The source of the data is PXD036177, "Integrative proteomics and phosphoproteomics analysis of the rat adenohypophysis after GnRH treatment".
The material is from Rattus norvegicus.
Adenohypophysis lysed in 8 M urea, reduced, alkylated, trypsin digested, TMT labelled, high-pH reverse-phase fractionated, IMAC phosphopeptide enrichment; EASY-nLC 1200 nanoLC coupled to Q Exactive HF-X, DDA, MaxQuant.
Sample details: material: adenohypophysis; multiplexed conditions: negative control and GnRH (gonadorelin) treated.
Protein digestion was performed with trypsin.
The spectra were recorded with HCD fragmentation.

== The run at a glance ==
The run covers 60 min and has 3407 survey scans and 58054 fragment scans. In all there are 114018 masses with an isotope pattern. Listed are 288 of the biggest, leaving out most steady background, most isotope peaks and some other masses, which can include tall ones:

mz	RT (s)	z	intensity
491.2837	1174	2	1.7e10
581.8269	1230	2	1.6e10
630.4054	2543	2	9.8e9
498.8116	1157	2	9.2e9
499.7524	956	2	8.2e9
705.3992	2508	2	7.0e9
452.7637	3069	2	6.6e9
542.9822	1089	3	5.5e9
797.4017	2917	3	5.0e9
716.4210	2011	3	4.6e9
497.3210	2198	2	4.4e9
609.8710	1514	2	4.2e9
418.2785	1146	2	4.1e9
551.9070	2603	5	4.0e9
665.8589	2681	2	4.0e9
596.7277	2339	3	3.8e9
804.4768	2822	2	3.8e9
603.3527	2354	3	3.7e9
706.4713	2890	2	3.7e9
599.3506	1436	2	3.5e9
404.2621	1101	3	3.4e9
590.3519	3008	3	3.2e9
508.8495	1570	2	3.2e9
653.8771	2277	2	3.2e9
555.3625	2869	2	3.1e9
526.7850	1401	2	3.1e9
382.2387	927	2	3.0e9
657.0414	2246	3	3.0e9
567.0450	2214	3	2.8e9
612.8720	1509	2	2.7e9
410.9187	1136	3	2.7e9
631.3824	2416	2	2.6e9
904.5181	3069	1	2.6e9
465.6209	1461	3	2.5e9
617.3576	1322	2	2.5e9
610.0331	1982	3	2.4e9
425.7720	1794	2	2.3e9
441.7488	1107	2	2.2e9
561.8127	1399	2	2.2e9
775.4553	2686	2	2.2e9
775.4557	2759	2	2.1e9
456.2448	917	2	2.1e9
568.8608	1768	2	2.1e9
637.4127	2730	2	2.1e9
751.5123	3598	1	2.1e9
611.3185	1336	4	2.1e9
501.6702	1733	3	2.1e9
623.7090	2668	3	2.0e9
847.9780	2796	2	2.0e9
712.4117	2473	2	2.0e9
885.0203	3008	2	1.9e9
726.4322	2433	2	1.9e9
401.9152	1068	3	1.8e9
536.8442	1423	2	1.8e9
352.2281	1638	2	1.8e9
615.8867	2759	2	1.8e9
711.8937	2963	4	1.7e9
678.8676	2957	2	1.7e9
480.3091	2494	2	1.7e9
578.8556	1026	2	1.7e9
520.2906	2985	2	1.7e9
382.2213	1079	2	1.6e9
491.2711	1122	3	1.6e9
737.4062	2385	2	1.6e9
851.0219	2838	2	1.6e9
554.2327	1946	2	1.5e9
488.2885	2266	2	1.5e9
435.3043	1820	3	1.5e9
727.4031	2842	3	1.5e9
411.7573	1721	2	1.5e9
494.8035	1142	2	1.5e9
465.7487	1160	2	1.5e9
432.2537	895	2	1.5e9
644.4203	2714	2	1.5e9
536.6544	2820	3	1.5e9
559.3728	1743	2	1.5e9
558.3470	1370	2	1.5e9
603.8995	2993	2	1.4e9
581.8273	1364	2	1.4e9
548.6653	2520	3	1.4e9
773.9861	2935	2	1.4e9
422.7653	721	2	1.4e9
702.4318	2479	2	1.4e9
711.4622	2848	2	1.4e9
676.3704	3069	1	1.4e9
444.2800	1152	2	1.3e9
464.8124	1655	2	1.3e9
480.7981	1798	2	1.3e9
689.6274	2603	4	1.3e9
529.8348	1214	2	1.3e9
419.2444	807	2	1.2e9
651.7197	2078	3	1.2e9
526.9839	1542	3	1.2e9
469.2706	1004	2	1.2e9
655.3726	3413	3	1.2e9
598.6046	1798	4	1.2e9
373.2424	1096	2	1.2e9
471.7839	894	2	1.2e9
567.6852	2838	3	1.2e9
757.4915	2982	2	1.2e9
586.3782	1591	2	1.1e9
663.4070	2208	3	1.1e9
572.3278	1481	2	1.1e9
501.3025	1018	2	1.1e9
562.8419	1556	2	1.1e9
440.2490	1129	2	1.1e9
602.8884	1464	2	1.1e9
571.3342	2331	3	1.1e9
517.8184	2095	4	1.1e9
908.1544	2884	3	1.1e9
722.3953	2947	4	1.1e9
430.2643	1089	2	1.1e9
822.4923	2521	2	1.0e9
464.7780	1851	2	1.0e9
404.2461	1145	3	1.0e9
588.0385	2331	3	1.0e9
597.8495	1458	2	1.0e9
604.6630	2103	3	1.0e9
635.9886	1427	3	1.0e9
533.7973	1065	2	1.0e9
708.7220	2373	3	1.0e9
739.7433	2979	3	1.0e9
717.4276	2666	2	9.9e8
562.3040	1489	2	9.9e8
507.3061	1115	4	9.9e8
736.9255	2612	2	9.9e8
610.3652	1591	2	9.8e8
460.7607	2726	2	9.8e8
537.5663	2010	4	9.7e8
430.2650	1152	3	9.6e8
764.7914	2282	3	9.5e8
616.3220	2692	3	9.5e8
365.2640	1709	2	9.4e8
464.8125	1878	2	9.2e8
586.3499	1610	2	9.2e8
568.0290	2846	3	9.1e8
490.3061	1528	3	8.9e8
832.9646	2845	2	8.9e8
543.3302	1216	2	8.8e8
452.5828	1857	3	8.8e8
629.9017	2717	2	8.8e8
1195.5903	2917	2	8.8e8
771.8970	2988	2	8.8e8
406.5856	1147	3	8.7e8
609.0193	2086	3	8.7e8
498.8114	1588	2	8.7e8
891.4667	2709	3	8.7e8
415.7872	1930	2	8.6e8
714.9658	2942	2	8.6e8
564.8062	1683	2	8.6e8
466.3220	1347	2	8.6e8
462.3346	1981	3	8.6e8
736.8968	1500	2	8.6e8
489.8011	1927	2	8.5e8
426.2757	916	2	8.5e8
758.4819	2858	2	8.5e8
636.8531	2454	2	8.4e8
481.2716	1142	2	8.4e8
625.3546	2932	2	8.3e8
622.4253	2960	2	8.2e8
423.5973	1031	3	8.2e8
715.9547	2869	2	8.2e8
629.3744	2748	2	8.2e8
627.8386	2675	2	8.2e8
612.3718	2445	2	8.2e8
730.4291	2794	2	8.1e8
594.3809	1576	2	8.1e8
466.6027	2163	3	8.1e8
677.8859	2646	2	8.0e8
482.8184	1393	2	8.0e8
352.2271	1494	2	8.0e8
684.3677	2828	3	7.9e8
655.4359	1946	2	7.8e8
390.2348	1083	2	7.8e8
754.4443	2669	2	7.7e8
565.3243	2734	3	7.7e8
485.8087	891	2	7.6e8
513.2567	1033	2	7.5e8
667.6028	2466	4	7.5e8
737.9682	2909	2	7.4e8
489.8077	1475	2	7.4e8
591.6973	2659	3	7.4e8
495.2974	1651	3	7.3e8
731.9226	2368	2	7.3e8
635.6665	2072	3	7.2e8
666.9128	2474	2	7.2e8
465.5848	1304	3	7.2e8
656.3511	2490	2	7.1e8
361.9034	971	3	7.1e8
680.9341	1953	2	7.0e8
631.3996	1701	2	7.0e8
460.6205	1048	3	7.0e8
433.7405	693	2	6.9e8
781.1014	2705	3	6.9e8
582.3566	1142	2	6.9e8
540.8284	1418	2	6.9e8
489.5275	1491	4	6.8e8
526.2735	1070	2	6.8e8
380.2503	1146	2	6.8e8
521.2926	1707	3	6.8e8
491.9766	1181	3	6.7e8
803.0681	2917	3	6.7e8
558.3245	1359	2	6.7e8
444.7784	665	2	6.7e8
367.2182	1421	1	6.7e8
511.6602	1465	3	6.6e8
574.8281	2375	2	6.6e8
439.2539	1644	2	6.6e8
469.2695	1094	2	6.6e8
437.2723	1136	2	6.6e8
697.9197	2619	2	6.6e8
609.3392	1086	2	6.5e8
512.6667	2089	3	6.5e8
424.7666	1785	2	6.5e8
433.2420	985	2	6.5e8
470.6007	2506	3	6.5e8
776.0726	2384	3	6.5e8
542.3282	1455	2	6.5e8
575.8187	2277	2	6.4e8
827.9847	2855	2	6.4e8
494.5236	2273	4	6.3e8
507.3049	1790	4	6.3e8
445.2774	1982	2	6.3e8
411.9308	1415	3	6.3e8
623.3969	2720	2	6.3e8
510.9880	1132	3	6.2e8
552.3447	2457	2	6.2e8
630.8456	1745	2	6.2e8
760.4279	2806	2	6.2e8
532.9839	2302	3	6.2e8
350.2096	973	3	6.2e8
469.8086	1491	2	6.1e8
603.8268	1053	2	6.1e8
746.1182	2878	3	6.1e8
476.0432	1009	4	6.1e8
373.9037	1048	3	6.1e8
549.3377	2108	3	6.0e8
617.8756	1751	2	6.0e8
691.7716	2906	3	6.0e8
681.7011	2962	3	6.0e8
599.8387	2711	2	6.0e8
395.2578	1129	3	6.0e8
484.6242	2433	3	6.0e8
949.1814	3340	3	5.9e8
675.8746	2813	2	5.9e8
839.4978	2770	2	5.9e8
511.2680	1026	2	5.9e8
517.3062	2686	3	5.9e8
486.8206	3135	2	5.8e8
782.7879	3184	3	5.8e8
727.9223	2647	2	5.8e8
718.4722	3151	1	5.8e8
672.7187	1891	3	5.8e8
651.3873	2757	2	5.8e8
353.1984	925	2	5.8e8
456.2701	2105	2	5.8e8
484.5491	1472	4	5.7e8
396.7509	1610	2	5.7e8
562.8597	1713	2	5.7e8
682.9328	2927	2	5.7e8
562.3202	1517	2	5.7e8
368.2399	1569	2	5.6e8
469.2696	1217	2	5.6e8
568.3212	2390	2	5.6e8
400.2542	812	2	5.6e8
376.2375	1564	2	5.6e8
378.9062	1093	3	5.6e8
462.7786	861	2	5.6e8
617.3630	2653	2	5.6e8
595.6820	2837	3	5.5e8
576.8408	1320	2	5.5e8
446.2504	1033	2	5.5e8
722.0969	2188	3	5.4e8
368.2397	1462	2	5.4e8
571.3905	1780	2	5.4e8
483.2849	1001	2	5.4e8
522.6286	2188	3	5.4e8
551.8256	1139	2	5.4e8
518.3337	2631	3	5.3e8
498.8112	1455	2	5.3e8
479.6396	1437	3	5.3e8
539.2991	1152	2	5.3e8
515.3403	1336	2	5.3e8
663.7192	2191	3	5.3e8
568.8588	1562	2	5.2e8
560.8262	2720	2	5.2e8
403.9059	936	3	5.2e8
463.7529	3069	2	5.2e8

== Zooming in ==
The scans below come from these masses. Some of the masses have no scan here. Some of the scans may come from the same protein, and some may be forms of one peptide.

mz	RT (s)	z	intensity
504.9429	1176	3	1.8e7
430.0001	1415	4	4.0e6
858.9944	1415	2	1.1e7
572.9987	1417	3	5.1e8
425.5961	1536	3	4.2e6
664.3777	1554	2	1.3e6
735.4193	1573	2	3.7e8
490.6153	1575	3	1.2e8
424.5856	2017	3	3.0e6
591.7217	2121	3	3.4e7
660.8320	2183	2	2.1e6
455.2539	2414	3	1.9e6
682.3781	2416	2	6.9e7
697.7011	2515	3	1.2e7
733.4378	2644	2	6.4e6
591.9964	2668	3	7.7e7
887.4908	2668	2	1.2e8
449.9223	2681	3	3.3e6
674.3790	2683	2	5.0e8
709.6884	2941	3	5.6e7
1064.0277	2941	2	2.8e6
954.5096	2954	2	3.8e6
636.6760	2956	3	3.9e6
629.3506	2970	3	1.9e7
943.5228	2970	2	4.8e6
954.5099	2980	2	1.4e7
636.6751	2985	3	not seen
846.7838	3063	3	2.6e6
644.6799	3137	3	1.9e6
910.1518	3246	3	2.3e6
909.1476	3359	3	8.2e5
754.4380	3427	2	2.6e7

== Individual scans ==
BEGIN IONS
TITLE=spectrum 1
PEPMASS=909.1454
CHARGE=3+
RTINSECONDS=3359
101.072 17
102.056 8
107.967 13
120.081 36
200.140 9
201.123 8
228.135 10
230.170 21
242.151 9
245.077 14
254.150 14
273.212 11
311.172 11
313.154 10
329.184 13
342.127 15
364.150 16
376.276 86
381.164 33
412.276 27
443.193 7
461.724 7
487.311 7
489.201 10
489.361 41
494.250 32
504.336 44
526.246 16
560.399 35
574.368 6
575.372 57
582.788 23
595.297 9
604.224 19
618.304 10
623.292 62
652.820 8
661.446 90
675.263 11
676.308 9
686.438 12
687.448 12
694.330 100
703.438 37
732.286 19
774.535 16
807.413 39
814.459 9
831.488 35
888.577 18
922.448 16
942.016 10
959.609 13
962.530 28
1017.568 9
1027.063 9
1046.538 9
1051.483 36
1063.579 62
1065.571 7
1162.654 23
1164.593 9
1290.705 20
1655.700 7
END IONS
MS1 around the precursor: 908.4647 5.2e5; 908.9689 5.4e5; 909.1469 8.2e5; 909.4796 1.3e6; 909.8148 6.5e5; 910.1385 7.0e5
ID: (+229.16)-C(+47.98)IEALDELASLQVTMQQAQK(+229.16) 0.90
Matched peaks:
b4 694.33
y1 376.28
b3 623.29
y7 1063.58
y3 575.37
y2 504.34
b5 807.41
y4 703.44
b7 1051.48
y5 831.49
b1 381.16
b2 494.25
y6 962.53
y8 1162.65
intact tag 230.17
y9 1290.71
immonium Q 101.07
b6 922.45
internal DE 245.08
internal SLQ 329.18
internal SLQ-H2O 311.17
internal QV 228.14
y5-NH3 814.46
internal QV-CO 200.14
internal LQ 242.15
a3 595.30
immonium E 102.06
internal SL 201.12
y2-NH3 487.31

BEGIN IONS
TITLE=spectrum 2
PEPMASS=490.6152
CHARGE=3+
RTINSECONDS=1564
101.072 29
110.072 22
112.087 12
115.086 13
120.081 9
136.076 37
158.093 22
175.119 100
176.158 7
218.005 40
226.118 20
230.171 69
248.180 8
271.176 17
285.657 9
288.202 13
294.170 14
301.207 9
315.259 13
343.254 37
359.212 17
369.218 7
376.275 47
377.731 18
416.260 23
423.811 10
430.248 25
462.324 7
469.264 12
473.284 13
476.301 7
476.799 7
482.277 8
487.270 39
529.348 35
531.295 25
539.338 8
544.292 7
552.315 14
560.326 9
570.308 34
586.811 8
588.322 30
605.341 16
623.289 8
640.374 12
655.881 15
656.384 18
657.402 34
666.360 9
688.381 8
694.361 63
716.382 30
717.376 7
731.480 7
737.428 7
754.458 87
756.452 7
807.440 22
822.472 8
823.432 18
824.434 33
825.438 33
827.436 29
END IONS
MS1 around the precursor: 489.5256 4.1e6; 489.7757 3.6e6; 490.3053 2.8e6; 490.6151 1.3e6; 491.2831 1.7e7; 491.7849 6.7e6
ID: (+229.16)-EAGTQPQLQIR 0.99
Matched peaks:
y1 175.12
y6 754.46
intact tag 230.17
b3 487.27
y4 529.35
y5 657.40
b4-H2O 570.31
b5 716.38
b4 588.32
immonium Q 101.07
b2 430.25
y3 416.26
y1-NH3 158.09
internal QP 226.12
y6++ 377.73
b1 359.21
y2-NH3 271.18
y2 288.20
y5-NH3 640.37
b3-H2O 469.26
immonium R-NH3 112.09
a4 560.33
a5 688.38
y6-NH3 737.43
y6-NH3++ 369.22

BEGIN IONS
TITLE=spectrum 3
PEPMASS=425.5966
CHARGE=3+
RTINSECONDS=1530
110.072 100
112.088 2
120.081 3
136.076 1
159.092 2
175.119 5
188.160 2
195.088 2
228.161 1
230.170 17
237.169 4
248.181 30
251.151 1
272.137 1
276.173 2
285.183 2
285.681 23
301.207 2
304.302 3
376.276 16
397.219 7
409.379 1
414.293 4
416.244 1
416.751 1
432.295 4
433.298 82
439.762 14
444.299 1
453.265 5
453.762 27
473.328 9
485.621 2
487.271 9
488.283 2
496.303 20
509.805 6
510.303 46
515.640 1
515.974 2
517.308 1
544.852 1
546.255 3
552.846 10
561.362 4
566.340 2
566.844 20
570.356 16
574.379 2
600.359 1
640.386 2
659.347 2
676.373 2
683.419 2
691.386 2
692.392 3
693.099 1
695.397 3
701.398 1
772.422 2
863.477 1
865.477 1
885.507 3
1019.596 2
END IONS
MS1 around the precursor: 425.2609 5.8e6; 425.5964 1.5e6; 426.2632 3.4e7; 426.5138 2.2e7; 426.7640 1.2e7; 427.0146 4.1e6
ID: (+229.16)-AADITTPK(+229.16) 0.90
Matched peaks:
intact tag 230.17
y1 376.28
y2 473.33
b3 487.27
y2++ 237.17
b1 301.21
y3 574.38
b4 600.36
b5 701.40

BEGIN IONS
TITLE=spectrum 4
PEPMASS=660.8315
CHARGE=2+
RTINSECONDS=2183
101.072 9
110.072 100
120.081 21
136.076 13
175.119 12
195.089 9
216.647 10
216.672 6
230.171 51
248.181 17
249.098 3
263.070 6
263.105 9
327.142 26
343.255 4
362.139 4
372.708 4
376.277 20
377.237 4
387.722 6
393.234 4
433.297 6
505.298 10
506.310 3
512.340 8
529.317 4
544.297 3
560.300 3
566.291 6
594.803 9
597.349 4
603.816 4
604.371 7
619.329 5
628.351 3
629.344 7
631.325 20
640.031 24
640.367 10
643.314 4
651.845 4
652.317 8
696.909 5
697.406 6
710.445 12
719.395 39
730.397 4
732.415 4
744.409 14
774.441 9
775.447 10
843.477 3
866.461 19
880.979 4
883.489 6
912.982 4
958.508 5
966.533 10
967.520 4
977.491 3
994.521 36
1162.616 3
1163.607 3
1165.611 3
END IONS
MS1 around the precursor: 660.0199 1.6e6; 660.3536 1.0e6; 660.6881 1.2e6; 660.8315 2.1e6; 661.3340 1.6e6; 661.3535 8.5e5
ID: (+229.16)-FQVDFQHGN 0.99
Matched peaks:
immonium H 110.07
intact tag 230.17
b4 719.40
b6 994.52
y3 327.14
immonium F 120.08
b5 866.46
b2 505.30
immonium Q 101.07
internal HG 195.09
internal DF 263.11
b8++ 594.80
precursor-NH3++ 652.32
b3 604.37
b7++ 566.29
b1 377.24
b6-NH3 977.49

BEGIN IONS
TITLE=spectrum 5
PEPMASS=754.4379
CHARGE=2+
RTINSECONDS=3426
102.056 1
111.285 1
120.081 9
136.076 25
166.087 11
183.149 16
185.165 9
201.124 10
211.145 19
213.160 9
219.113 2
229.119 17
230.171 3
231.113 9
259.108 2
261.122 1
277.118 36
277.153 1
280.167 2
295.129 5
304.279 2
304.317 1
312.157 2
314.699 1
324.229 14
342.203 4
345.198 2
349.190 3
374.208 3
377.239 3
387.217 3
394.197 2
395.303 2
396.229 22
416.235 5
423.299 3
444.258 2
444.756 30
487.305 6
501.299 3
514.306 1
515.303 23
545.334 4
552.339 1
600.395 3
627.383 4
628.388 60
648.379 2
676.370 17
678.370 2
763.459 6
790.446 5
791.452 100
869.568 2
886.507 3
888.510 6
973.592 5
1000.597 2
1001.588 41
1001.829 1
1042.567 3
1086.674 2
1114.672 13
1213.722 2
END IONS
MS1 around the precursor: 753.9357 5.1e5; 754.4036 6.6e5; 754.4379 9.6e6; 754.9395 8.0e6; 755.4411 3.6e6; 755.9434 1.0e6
ID: (+229.16)-DAVIYPILVEF 0.99
Matched peaks:
b5 791.45
b4 628.39
b7 1001.59
y2-H2O 277.12
immonium Y 136.08
b3 515.30
internal PI 211.15
internal VE 229.12
internal PI-CO 183.15
internal PIL 324.23
b8 1114.67
y1 166.09
internal VE-CO 201.12
immonium F 120.08
internal VI 213.16
internal VI-CO 185.17
b6 888.51
a3 487.31
a5 763.46
y2 295.13
b2 416.24
a7 973.59
internal LVE 342.20
intact tag 230.17
internal IYP 374.21
a4 600.40
internal PILV 423.30
b1 345.20
y3 394.20
a8 1086.67
immonium E 102.06
internal IY 277.15
internal YP 261.12
internal PILVE 552.34

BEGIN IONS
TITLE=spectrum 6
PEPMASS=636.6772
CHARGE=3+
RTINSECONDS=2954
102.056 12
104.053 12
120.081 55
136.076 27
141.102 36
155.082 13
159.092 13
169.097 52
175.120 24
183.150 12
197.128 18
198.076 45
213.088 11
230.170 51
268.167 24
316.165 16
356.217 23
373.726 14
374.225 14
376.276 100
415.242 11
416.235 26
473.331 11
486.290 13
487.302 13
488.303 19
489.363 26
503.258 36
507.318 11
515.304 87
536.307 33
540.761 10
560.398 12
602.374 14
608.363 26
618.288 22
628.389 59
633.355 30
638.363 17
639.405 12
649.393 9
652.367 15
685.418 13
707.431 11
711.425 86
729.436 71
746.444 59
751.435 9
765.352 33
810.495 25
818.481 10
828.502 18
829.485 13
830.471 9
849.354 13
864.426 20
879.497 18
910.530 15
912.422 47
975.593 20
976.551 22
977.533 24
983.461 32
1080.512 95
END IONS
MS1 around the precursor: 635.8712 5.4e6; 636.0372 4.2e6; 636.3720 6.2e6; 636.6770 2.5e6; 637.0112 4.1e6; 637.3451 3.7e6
ID: (+229.16)-DAVITVPAFFN(+0.98)QAER 0.98
Matched peaks:
y9 1080.51
b3 515.30
b5-H2O 711.43
b5 729.44
b4 628.39
immonium F 120.08
internal PA 169.10
intact tag 230.17
y7 912.42
internal PA-CO 141.10
y4 503.26
y6 765.35
y8 983.46
b2 416.24
b6-H2O 810.50
internal VPA 268.17
y1 175.12
y5 618.29
internal VP 197.13
b6 828.50
internal PAF 316.17
immonium E 102.06
y9++ 540.76

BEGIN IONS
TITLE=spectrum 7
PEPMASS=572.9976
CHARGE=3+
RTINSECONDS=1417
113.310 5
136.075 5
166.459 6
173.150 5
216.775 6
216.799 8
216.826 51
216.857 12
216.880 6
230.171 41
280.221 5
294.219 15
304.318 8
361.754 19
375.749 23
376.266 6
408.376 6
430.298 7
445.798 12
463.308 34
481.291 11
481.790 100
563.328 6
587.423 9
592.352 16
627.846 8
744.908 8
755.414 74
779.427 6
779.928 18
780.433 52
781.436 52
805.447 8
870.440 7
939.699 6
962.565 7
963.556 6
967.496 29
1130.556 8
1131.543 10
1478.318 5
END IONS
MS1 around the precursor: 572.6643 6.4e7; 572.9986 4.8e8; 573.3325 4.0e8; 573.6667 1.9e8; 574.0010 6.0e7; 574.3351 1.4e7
ID: (+229.16)-K(+229.16)YPDYESK(+229.16) 0.99
Matched peaks:
b4++ 481.79
y4 755.41
intact tag 230.17
y2 463.31
y6 967.50
b2++ 375.75
y3 592.35
b1++ 294.22
b1 587.42
y7 1130.56
b6++ 627.85
b4 962.57
y5 870.44
b5++ 563.33
immonium Y 136.08

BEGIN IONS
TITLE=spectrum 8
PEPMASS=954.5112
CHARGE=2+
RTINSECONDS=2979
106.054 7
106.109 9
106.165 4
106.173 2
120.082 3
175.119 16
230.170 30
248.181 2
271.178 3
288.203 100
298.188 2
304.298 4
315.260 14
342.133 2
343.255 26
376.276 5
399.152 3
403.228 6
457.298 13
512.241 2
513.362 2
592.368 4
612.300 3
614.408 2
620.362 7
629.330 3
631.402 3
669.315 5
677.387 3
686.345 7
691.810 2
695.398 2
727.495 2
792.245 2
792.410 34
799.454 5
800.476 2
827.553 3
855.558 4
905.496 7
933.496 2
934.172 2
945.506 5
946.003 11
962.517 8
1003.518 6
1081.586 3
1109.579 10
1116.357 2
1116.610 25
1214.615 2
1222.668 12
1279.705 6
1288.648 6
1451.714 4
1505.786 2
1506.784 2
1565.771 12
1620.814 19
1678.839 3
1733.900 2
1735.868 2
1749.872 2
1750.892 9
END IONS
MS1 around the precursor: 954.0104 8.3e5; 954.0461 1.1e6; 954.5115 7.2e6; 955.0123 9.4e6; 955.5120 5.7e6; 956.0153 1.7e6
ID: (+229.16)-INYGDLGFLGPEDLR 0.99
Matched peaks:
y2 288.20
b5 792.41
intact tag 230.17
b1 343.26
y10 1116.61
b13 1620.81
y1 175.12
a1 315.26
b2 457.30
y14 1565.77
b9 1222.67
precursor-NH3++ 946.00
b8 1109.58
b7 962.52
y6 686.35
b6 905.50
b3 620.36
y12 1288.65
b10 1279.71
y9 1003.52
y3 403.23
y6-NH3 669.32
precursor-H2O++ 945.51
a3 592.37
y13 1451.71
immonium F 120.08
a8 1081.59
y2-NH3 271.18
y5-NH3 612.30
b4 677.39
y5 629.33
internal GPED 399.15
b14 1733.90
b12 isotope 1506.78
b12 1505.79
internal PED 342.13
y11-NH3 1214.62

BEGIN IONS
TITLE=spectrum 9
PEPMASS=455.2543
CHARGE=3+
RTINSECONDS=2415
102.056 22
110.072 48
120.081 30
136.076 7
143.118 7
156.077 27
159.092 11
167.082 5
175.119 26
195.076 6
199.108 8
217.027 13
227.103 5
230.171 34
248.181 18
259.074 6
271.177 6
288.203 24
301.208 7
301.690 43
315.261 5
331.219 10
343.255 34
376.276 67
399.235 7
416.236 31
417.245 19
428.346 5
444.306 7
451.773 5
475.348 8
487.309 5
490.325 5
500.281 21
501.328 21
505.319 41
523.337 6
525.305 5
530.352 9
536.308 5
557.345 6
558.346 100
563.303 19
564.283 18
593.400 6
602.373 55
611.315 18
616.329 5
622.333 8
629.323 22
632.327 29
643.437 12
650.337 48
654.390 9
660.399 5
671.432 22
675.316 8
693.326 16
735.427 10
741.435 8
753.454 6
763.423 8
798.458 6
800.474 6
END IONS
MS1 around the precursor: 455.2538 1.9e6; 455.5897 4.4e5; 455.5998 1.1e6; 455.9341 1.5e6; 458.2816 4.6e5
ID: (+229.16)-TLGGLEM(+15.99)ELR 0.99
Matched peaks:
b4 558.35
intact tag 230.17
y1 175.12
y2 288.20
b5 671.43
y5-CH4SO 629.32
immonium E 102.06
b3 501.33
y4-CH4SO 500.28
y3 417.25
y4 564.28
y5 693.33
a5 643.44
b1 331.22
a4 530.35
y5-H2O 675.32
b2 444.31
y3-H2O 399.24
b6 800.47
y2-NH3 271.18

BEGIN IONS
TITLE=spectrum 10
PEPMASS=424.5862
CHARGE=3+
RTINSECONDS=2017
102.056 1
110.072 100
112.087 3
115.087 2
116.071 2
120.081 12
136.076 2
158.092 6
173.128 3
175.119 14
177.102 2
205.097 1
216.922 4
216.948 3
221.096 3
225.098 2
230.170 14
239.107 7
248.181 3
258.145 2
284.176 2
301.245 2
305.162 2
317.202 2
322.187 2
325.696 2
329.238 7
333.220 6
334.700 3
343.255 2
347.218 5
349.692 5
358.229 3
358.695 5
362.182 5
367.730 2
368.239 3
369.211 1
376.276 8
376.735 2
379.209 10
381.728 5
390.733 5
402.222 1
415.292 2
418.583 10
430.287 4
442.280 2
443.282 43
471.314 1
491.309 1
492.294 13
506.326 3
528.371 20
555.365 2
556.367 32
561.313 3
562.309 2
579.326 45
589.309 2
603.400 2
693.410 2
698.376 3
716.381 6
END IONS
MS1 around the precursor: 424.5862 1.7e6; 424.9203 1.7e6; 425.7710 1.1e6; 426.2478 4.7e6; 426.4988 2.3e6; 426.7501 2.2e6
ID: (+229.16)-VNIHSIGFR 0.99
Matched peaks:
immonium H 110.07
y5 579.33
b2 443.28
b3 556.37
a3 528.37
y1 175.12
intact tag 230.17
y4 492.29
immonium F 120.08
y3 379.21
precursor-H2O+++ 418.58
b1 329.24
y1-NH3 158.09
y6 716.38
y6-H2O++ 349.69
b4++ 347.22
y3-NH3 362.18
y6++ 358.70
b5++ 390.73
b5-H2O++ 381.73
immonium R-NH3 112.09
y5-H2O 561.31
y6-H2O 698.38
y2-NH3 305.16
y2 322.19
a2 415.29
internal GF-CO 177.10
a1 301.25
internal HS 225.10
internal SIG 258.15
internal GF 205.10

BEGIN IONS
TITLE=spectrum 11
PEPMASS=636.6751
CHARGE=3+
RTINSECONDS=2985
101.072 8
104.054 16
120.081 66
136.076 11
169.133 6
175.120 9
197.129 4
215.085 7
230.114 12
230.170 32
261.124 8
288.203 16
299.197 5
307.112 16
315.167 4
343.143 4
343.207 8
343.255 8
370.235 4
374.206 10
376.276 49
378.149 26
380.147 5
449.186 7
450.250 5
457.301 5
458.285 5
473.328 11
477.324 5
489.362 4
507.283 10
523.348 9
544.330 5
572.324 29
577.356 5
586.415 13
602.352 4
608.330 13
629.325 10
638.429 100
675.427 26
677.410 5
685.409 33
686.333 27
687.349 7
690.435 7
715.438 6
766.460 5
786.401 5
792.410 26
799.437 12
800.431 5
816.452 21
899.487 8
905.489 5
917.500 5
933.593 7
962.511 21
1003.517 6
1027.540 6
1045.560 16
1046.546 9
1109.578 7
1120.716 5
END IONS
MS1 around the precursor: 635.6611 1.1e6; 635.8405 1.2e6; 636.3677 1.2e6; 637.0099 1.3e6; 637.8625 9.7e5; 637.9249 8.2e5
The same neutral mass as scan 8, in a different charge state and at about the same time. Recurring here: scan 8's b5, b6, b7, b8, y1, y2, y5 and y9.
ID: (+229.16)-INYGDLGFLGPEDLR 0.99
Matched peaks:
immonium F 120.08
intact tag 230.17
b5 792.41
b7 962.51
y2 288.20
y7 799.44
immonium Y 136.08
y5 629.33
y1 175.12
b1 343.26
b8 1109.58
y9 1003.52
b6 905.49
b2 457.30
b3-H2O 602.35
y5++ 315.17

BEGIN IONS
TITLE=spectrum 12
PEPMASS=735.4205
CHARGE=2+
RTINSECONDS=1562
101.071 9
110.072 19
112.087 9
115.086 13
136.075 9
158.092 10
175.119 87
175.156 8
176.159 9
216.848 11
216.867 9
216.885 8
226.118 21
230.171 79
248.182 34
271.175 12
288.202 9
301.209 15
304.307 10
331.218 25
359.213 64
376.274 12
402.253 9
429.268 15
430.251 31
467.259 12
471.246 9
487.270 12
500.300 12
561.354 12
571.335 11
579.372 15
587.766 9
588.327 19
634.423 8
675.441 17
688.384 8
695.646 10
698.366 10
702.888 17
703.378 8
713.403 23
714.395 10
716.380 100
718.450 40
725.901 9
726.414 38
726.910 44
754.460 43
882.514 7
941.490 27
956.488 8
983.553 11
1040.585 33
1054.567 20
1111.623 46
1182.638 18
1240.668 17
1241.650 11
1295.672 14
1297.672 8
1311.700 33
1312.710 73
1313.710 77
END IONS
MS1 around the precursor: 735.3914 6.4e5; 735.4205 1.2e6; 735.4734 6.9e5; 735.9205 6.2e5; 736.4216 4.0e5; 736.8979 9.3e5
The same neutral mass as scan 2, in a different charge state and at about the same time. Shared peaks include scan 2's b1, b2, b3, b4, b5, y1, y2 and y6.
ID: (+229.16)-EAGTQPQLQIR 0.99
Matched peaks:
b5 716.38
y1 175.12
intact tag 230.17
b1 359.21
y10 1111.62
precursor-NH3++ 726.91
y6 754.46
precursor-H2O++ 726.41
y9 1040.59
b2 430.25
b7 941.49
a1 331.22
internal QP 226.12
b8 1054.57
b4 588.33
b9 1182.64
y2-NH3 271.18
b3 487.27
internal QPQL 467.26
y8 983.55
b5-H2O 698.37
y1-NH3 158.09
a2 402.25
immonium Q 101.07
y2 288.20
immonium R-NH3 112.09
a5 688.38
y7 882.51

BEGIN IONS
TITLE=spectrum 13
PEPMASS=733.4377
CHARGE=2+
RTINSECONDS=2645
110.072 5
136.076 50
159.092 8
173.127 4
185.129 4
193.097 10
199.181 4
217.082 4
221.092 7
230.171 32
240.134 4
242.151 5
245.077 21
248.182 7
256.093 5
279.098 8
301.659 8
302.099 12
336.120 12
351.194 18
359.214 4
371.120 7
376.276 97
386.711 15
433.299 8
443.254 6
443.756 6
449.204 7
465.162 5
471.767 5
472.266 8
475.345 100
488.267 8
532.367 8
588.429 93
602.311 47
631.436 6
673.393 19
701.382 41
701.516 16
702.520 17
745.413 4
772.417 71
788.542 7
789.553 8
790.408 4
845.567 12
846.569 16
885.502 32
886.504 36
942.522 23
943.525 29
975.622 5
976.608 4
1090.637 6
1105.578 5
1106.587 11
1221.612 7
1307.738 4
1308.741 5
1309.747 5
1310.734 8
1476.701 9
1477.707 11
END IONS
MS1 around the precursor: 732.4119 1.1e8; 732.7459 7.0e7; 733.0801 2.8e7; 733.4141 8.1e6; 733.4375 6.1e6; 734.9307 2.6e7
ID: no peptide assigned

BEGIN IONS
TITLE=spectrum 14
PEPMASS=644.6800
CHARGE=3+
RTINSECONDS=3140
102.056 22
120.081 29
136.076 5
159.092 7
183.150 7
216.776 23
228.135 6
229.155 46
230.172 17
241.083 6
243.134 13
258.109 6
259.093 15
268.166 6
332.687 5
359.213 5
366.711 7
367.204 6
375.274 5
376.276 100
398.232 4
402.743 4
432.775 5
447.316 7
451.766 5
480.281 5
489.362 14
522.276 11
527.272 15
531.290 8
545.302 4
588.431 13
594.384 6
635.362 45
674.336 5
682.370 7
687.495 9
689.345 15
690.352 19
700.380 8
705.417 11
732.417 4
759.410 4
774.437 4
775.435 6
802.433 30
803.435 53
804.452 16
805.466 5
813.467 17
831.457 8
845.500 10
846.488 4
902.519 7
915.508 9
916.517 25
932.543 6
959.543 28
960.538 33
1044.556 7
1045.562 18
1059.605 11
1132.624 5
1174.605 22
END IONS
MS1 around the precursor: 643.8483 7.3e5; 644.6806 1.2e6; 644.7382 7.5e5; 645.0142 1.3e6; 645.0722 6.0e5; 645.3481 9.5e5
ID: (+229.16)-EYLPIGGLADFC(+47.98)K(+229.16) 0.90
Matched peaks:
y1 376.28
b3 635.36
b7 isotope 960.54
immonium F 120.08
b7 959.54
immonium E 102.06
intact tag 230.17
y2 527.27
b2 522.28
b5 845.50
b6 902.52
internal IGG 228.14
internal PIG 268.17
b1 359.21
immonium Y 136.08
y3 674.34
b4 732.42

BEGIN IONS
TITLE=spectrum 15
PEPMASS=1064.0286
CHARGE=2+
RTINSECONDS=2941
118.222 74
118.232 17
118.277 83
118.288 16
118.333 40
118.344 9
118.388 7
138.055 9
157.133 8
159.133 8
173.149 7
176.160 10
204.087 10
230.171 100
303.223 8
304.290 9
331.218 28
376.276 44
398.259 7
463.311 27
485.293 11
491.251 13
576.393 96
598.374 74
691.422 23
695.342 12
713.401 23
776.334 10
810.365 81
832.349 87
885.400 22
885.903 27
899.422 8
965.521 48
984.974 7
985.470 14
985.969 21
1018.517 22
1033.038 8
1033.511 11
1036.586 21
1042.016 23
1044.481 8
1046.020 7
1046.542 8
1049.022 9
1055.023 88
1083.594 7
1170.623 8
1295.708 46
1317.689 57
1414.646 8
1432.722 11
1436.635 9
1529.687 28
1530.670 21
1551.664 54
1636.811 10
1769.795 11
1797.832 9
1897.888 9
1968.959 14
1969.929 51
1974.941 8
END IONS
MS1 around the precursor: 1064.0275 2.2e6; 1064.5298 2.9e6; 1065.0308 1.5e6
ID: (+229.16)-TC(+57.02)GFDFSGALEDISK(+229.16) with a sodium ion in place of a proton (+21.982 Da) (unlocalised) 0.90
Matched peaks:
intact tag 230.17
y3 576.39
precursor-H2O++ 1055.02
b5 810.37
y10 1317.69
b12 1551.66
y1 376.28
b1 331.22
y2 463.31
y4 691.42
b2 491.25
b4 695.34
y11 1432.72
y13 1636.81
b11 1436.64
y9 1170.62
a1 303.22
b7 1044.48
y8 1083.59

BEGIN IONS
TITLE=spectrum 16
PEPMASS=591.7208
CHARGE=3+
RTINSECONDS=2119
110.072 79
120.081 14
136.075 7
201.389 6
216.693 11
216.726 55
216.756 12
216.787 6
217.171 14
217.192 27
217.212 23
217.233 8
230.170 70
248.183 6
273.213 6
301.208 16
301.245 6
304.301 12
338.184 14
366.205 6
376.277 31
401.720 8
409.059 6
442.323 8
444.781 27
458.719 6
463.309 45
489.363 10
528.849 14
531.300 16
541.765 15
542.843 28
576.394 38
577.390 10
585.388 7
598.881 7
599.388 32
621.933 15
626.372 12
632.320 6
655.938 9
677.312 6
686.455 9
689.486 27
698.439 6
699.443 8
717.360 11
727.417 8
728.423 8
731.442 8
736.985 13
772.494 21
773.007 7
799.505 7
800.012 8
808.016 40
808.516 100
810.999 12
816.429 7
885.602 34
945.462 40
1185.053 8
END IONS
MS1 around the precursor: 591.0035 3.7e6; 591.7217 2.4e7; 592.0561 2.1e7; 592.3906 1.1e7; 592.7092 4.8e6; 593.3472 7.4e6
ID: (+229.16)-ATEK(+229.16)PVLLSK(+229.16) 0.99
Matched peaks:
intact tag 230.17
y2 463.31
y3 576.39
y6 885.60
b7++ 599.39
y1 376.28
b6++ 542.84
b4++ 444.78
y4 689.49
b1 301.21
b3 531.30
y7++ 621.93
y9++ 736.99
y8++ 686.46
b9++ 699.44
a1 273.21

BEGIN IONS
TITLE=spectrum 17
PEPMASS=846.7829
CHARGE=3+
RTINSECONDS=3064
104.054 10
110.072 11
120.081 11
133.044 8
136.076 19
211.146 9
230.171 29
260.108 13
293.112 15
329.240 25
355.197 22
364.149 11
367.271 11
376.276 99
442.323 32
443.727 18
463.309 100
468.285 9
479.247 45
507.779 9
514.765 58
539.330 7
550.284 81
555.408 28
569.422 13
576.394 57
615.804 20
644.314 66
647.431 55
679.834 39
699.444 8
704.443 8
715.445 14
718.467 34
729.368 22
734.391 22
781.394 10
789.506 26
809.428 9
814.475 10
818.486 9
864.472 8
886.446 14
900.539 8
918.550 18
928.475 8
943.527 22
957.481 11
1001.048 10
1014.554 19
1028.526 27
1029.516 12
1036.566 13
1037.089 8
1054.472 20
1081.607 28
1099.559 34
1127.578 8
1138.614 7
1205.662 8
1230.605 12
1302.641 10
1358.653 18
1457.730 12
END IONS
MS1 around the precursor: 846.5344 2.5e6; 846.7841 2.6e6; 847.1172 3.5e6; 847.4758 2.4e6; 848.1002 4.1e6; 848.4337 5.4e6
ID: (+229.16)-NINADEAAAMGAVYQ(+0.98)AAALSK(+229.16) 0.99
Matched peaks:
y2 463.31
y1 376.28
y3 576.39
y4 647.43
b9 1099.56
y5 718.47
intact tag 230.17
y8 1081.61
b8 1028.53
y6 789.51
immonium Y 136.08
b12 1358.65
y7 918.55
internal YQ(+0.98) 293.11
b6 886.45
internal AMG 260.11
b13 1457.73
b10 1230.61
internal YQ(+0.98)A 364.15
b7 957.48
immonium M 104.05
y7-H2O 900.54

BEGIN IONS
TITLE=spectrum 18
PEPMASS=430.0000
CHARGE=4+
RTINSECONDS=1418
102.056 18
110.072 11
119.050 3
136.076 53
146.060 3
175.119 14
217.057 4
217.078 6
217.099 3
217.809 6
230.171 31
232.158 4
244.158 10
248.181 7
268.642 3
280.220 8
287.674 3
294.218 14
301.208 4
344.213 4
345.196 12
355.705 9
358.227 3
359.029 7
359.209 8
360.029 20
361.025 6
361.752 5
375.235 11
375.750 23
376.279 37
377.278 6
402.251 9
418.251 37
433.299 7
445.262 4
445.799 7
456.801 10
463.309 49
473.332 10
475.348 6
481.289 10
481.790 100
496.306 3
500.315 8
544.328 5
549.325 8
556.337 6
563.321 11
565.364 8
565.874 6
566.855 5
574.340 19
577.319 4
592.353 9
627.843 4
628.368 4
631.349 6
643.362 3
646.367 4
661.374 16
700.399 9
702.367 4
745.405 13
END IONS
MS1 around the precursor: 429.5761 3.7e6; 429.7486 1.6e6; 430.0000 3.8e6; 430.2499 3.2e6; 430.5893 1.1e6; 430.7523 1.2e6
The same neutral mass as scan 7, at another charge and at about the same time. Recurring here: scan 7's b1++, b2++, b4++, b5++, b6++, y2 and y3.
ID: (+229.16)-K(+229.16)YPDYESK(+229.16) 0.99
Matched peaks:
b4++ 481.79
immonium Y 136.08
y2 463.31
y1 376.28
intact tag 230.17
b2++ 375.75
y3-H2O 574.34
immonium E 102.06
b1++ 294.22
b5++ 563.32
y3 592.35
b6++ 627.84
y2++ 232.16
y3-H2O++ 287.67

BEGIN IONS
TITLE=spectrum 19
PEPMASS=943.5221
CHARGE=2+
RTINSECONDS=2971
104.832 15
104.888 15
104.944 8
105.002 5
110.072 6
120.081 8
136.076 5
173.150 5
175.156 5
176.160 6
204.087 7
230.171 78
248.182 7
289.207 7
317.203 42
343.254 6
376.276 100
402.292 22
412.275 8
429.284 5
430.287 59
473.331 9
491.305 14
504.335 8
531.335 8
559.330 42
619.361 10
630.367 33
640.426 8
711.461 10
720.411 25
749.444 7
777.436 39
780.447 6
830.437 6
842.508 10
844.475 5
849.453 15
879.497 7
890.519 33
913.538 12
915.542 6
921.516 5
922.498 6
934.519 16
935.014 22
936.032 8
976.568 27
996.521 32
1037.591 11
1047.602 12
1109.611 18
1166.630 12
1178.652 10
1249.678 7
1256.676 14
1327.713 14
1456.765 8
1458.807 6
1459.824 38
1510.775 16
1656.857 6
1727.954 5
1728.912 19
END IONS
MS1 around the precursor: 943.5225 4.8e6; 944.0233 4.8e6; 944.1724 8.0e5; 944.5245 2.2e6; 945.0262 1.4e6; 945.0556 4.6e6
ID: (+229.16)-SLEAFIFETQDK(+229.16) 0.99
Matched peaks:
y1 376.28
intact tag 230.17
b2 430.29
b3 559.33
b1 317.20
b5 777.44
b4 630.37
b6 890.52
y6 996.52
y4 720.41
a2 402.29
precursor-NH3++ 935.01
y7 1109.61
precursor-H2O++ 934.52
b11 1510.78
y5 849.45
y9 1327.71
y2 491.31
y8 1256.68
b8 1166.63
b7 1037.59
y3 619.36
immonium F 120.08
b2-H2O 412.28
a3 531.34
y10 1456.77
a5 749.44
b9-H2O 1249.68
a1 289.21

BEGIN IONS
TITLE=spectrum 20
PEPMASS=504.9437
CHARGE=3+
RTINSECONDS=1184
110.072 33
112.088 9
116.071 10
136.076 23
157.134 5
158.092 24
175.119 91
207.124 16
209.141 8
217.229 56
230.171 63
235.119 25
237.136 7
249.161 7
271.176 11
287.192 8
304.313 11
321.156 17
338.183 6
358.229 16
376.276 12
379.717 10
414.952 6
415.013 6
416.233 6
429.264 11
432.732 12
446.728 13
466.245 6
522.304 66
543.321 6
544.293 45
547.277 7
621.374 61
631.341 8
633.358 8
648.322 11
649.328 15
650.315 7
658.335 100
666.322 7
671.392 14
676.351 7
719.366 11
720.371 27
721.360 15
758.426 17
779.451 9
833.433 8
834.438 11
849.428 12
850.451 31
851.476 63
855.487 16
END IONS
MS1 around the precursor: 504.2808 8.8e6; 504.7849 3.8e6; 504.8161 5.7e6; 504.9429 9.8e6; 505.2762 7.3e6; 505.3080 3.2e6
ID: (+229.16)-QADNPHVALYR 0.99
Matched peaks:
b4 658.34
y1 175.12
y4 522.30
intact tag 230.17
y5 621.37
b3 544.29
immonium H 110.07
internal PH 235.12
y1-NH3 158.09
immonium Y 136.08
y2-NH3 321.16
y6 758.43
y7 855.49
b1 358.23
internal PH-CO 207.12
b6++ 446.73
b2 429.26
y6++ 379.72
immonium R-NH3 112.09
internal HV-CO 209.14
internal HV 237.14
y2 338.18

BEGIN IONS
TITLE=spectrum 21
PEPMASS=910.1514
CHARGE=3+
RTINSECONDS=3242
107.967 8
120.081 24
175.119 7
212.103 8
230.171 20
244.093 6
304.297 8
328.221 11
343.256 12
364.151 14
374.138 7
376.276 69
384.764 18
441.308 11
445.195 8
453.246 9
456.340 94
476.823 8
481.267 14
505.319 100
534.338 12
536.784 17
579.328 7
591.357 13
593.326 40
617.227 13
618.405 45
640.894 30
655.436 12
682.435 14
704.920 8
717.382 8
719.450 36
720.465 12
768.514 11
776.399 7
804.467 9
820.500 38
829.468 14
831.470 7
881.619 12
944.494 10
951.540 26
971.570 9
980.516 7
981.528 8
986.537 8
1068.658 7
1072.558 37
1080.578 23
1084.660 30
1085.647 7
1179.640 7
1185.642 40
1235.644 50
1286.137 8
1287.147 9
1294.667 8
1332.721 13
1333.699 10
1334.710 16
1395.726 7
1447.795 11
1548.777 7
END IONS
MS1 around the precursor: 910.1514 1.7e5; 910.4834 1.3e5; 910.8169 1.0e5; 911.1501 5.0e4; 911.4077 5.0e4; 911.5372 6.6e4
ID: (+229.16)-LIPEM(+15.99)DQIFTDVEMTTLEK(+229.16) isolated at M+1 0.99
Matched peaks:
y2 505.32
b2 456.34
y1 376.28
y3 618.41
b8 1185.64
y5 820.50
b7 1072.56
y4 719.45
y6 951.54
immonium F 120.08
y7 1080.58
intact tag 230.17
b5 829.47
b4 682.44
internal FTD 364.15
b9 1332.72
internal PEM(+15.99)DQ 617.23
b1 343.26
b6 944.49
internal TDVE 445.20
y9 1294.67
y8 1179.64
y10 1395.73
b11 1548.78
internal PEM(+15.99) 374.14
internal DQ 244.09

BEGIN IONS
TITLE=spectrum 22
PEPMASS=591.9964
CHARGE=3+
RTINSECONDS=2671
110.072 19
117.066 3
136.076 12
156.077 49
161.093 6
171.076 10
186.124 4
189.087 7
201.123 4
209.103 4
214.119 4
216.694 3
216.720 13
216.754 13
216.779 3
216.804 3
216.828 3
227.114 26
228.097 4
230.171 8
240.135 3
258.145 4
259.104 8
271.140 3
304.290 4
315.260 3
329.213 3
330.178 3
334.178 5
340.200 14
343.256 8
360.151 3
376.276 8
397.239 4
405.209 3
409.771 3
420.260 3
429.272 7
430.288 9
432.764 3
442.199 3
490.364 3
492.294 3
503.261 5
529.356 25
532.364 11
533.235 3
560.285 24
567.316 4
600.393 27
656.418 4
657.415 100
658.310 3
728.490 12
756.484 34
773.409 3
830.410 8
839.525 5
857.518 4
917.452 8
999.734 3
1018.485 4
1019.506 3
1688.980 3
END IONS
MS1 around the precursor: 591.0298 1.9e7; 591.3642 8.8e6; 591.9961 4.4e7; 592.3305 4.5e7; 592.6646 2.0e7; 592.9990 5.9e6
ID: (+229.16)-ISVAGVTSGNVGYLAH 0.99
Matched peaks:
b5 657.42
y1 156.08
b6 756.48
b4 600.39
y2 227.11
b3 529.36
y5 560.29
immonium H 110.07
y3 340.20
immonium Y 136.08
a6 728.49
internal TS-H2O 171.08
b2 430.29
b1 343.26
intact tag 230.17
y9 917.45
internal SGN 259.10
y8 830.41
internal TS 189.09
internal TS-CO 161.09
y4 503.26
internal GYL 334.18
b7-H2O 839.53
y2-H2O 209.10
internal VT 201.12
internal SVA 258.15
internal NV 214.12
internal NV-CO 186.12
y10 1018.49
internal TSGN 360.15
internal SVA-H2O 240.14
y6++ 330.18
a1 315.26
internal GNV 271.14

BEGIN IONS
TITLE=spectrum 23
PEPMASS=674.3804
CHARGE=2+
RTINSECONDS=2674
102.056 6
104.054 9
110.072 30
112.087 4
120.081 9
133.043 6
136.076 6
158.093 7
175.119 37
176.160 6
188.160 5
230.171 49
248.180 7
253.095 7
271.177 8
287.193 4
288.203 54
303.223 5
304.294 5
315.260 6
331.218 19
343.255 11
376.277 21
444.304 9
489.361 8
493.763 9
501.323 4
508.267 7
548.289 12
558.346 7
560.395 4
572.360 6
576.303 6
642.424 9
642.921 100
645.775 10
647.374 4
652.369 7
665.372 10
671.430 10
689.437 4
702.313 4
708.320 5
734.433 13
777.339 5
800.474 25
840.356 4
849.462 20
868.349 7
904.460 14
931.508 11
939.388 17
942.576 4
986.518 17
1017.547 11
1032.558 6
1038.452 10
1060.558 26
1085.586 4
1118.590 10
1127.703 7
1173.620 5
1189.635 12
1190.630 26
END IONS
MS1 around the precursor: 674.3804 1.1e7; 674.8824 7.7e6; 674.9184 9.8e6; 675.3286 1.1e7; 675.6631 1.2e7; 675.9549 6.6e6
Compared with scan 9, this peptide measures about 15.99 Da lighter. Shared peaks include that scan's b1, b2, b3, b4, b5, b6, y1 and y2. Shifted by that mass: scan 9's y4 to 548.29.
ID: (+229.16)-TLGGLEMELR 0.99
Matched peaks:
y2 288.20
intact tag 230.17
y1 175.12
b8 1060.56
b6 800.47
b1 331.22
y8 904.46
y4 548.29
b7 931.51
y9 1017.55
precursor-H2O++ 665.37
b5 671.43
immonium M 104.05
b2 444.30
y2-NH3 271.18
y1-NH3 158.09
b4 558.35
immonium E 102.06
a8 1032.56
a1 303.22
immonium R-NH3 112.09
b3 501.32
Apparently also in the isolation window: (+229.16)-SC(+57.02)GSSC(+57.02)AVHDLIFWR [z=3] - y3 508.27, b5 708.32, y5 734.43, y6 849.46, b6 868.35, b7 939.39, y7 986.52, b8 1038.45, y8 1085.59

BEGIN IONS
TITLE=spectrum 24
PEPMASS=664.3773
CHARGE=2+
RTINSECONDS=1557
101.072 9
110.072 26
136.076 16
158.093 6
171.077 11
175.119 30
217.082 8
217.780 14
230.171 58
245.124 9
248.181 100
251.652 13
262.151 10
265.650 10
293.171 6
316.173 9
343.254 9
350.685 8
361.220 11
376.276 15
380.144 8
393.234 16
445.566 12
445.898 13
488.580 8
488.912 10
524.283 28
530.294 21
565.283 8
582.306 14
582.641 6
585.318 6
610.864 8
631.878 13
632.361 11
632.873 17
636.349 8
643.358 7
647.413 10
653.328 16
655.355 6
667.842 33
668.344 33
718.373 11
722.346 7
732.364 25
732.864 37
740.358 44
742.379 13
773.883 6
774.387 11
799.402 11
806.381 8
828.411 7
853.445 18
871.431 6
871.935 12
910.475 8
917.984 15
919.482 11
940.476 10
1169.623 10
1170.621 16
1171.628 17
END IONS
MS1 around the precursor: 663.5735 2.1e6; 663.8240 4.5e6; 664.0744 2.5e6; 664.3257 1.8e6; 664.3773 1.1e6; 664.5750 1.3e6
ID: (+229.16)-LC(+57.02)QSYAK(+229.16) 0.25; else (+229.16)-M(+15.99)FLRSSVSR 0.05
Matched peaks (first sequence):
intact tag 230.17
immonium Y 136.08
y1 376.28
b4 718.37
b1 343.25
immonium Q 101.07

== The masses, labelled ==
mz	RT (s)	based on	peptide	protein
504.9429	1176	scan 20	(+229.16)-QADNPHVALYR	Hyou1
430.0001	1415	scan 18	(+229.16)-K(+229.16)YPDYESK(+229.16)	Hyou1
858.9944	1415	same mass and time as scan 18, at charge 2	(+229.16)-K(+229.16)YPDYESK(+229.16)	Hyou1
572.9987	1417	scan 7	(+229.16)-K(+229.16)YPDYESK(+229.16)	Hyou1
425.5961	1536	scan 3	(+229.16)-AADITTPK(+229.16)	Psip1
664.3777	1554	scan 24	(+229.16)-LC(+57.02)QSYAK(+229.16) (only a guess)	Got2, if the peptide is right
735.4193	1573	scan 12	(+229.16)-EAGTQPQLQIR	Hyou1
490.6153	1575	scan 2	(+229.16)-EAGTQPQLQIR	Hyou1
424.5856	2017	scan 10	(+229.16)-VNIHSIGFR	Lgals8
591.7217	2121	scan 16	(+229.16)-ATEK(+229.16)PVLLSK(+229.16)	Hyou1
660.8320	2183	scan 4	(+229.16)-FQVDFQHGN	Lgals8
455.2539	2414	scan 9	(+229.16)-TLGGLEM(+15.99)ELR	Hyou1
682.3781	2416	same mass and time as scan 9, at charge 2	(+229.16)-TLGGLEM(+15.99)ELR	Hyou1
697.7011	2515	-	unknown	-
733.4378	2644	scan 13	unknown	-
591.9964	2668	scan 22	(+229.16)-ISVAGVTSGNVGYLAH	Got2
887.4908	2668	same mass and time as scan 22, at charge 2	(+229.16)-ISVAGVTSGNVGYLAH	Got2
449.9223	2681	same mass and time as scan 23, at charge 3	(+229.16)-TLGGLEMELR	Hyou1
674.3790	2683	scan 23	(+229.16)-TLGGLEMELR	Hyou1
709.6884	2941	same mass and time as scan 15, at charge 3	(+229.16)-TC(+57.02)GFDFSGALEDISK(+229.16), carrying a sodium ion in place of a proton (+21.982 Da) at an undetermined site	Got2
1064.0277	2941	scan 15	(+229.16)-TC(+57.02)GFDFSGALEDISK(+229.16) + a sodium ion in place of a proton (+21.982 Da) (site open)	Got2
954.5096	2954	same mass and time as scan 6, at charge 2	(+229.16)-DAVITVPAFFN(+0.98)QAER	Hyou1
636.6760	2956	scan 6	(+229.16)-DAVITVPAFFN(+0.98)QAER	Hyou1
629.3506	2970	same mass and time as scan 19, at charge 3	(+229.16)-SLEAFIFETQDK(+229.16)	Hyou1
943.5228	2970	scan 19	(+229.16)-SLEAFIFETQDK(+229.16)	Hyou1
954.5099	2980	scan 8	(+229.16)-INYGDLGFLGPEDLR	Hyou1
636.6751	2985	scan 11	(+229.16)-INYGDLGFLGPEDLR	Hyou1
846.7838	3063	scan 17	(+229.16)-NINADEAAAMGAVYQ(+0.98)AAALSK(+229.16)	Hyou1
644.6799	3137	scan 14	(+229.16)-EYLPIGGLADFC(+47.98)K(+229.16)	Got2
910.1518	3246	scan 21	(+229.16)-LIPEM(+15.99)DQIFTDVEMTTLEK(+229.16) isolated at M+1	Hyou1
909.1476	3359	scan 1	(+229.16)-C(+47.98)IEALDELASLQVTMQQAQK(+229.16)	Psip1
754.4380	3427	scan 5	(+229.16)-DAVIYPILVEF	Hyou1

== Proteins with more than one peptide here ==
- Scans 1 and 3: 2 peptides of PC4 and SFRS1-interacting protein (Psip1, Q812D1). These scans cover residues 136-143 and 371-390 of its 528 residues.
- Scans 2, 5, 6, 7, 8, 9, 11, 12, 16, 17, 18, 19, 20, 21 and 23: 11 peptides of Hypoxia up-regulated protein 1 (Hyou1, Q63617). These scans cover residues 107-117, 171-185, 252-262, 269-278, 408-428, 439-449, 495-509, 530-537, 742-753, 841-859 and 880-889 of its 999 residues.
- Scans 4 and 10: 2 peptides of Galectin-8 (Lgals8, Q62665). These scans cover residues 45-53 and 143-151 of its 316 residues.
- Scans 14, 15 and 22: 3 peptides of Aspartate aminotransferase, mitochondrial (Got2, P00507). These scans cover residues 95-107, 186-200 and 408-423 of its 430 residues. Scan 24 may belong here too.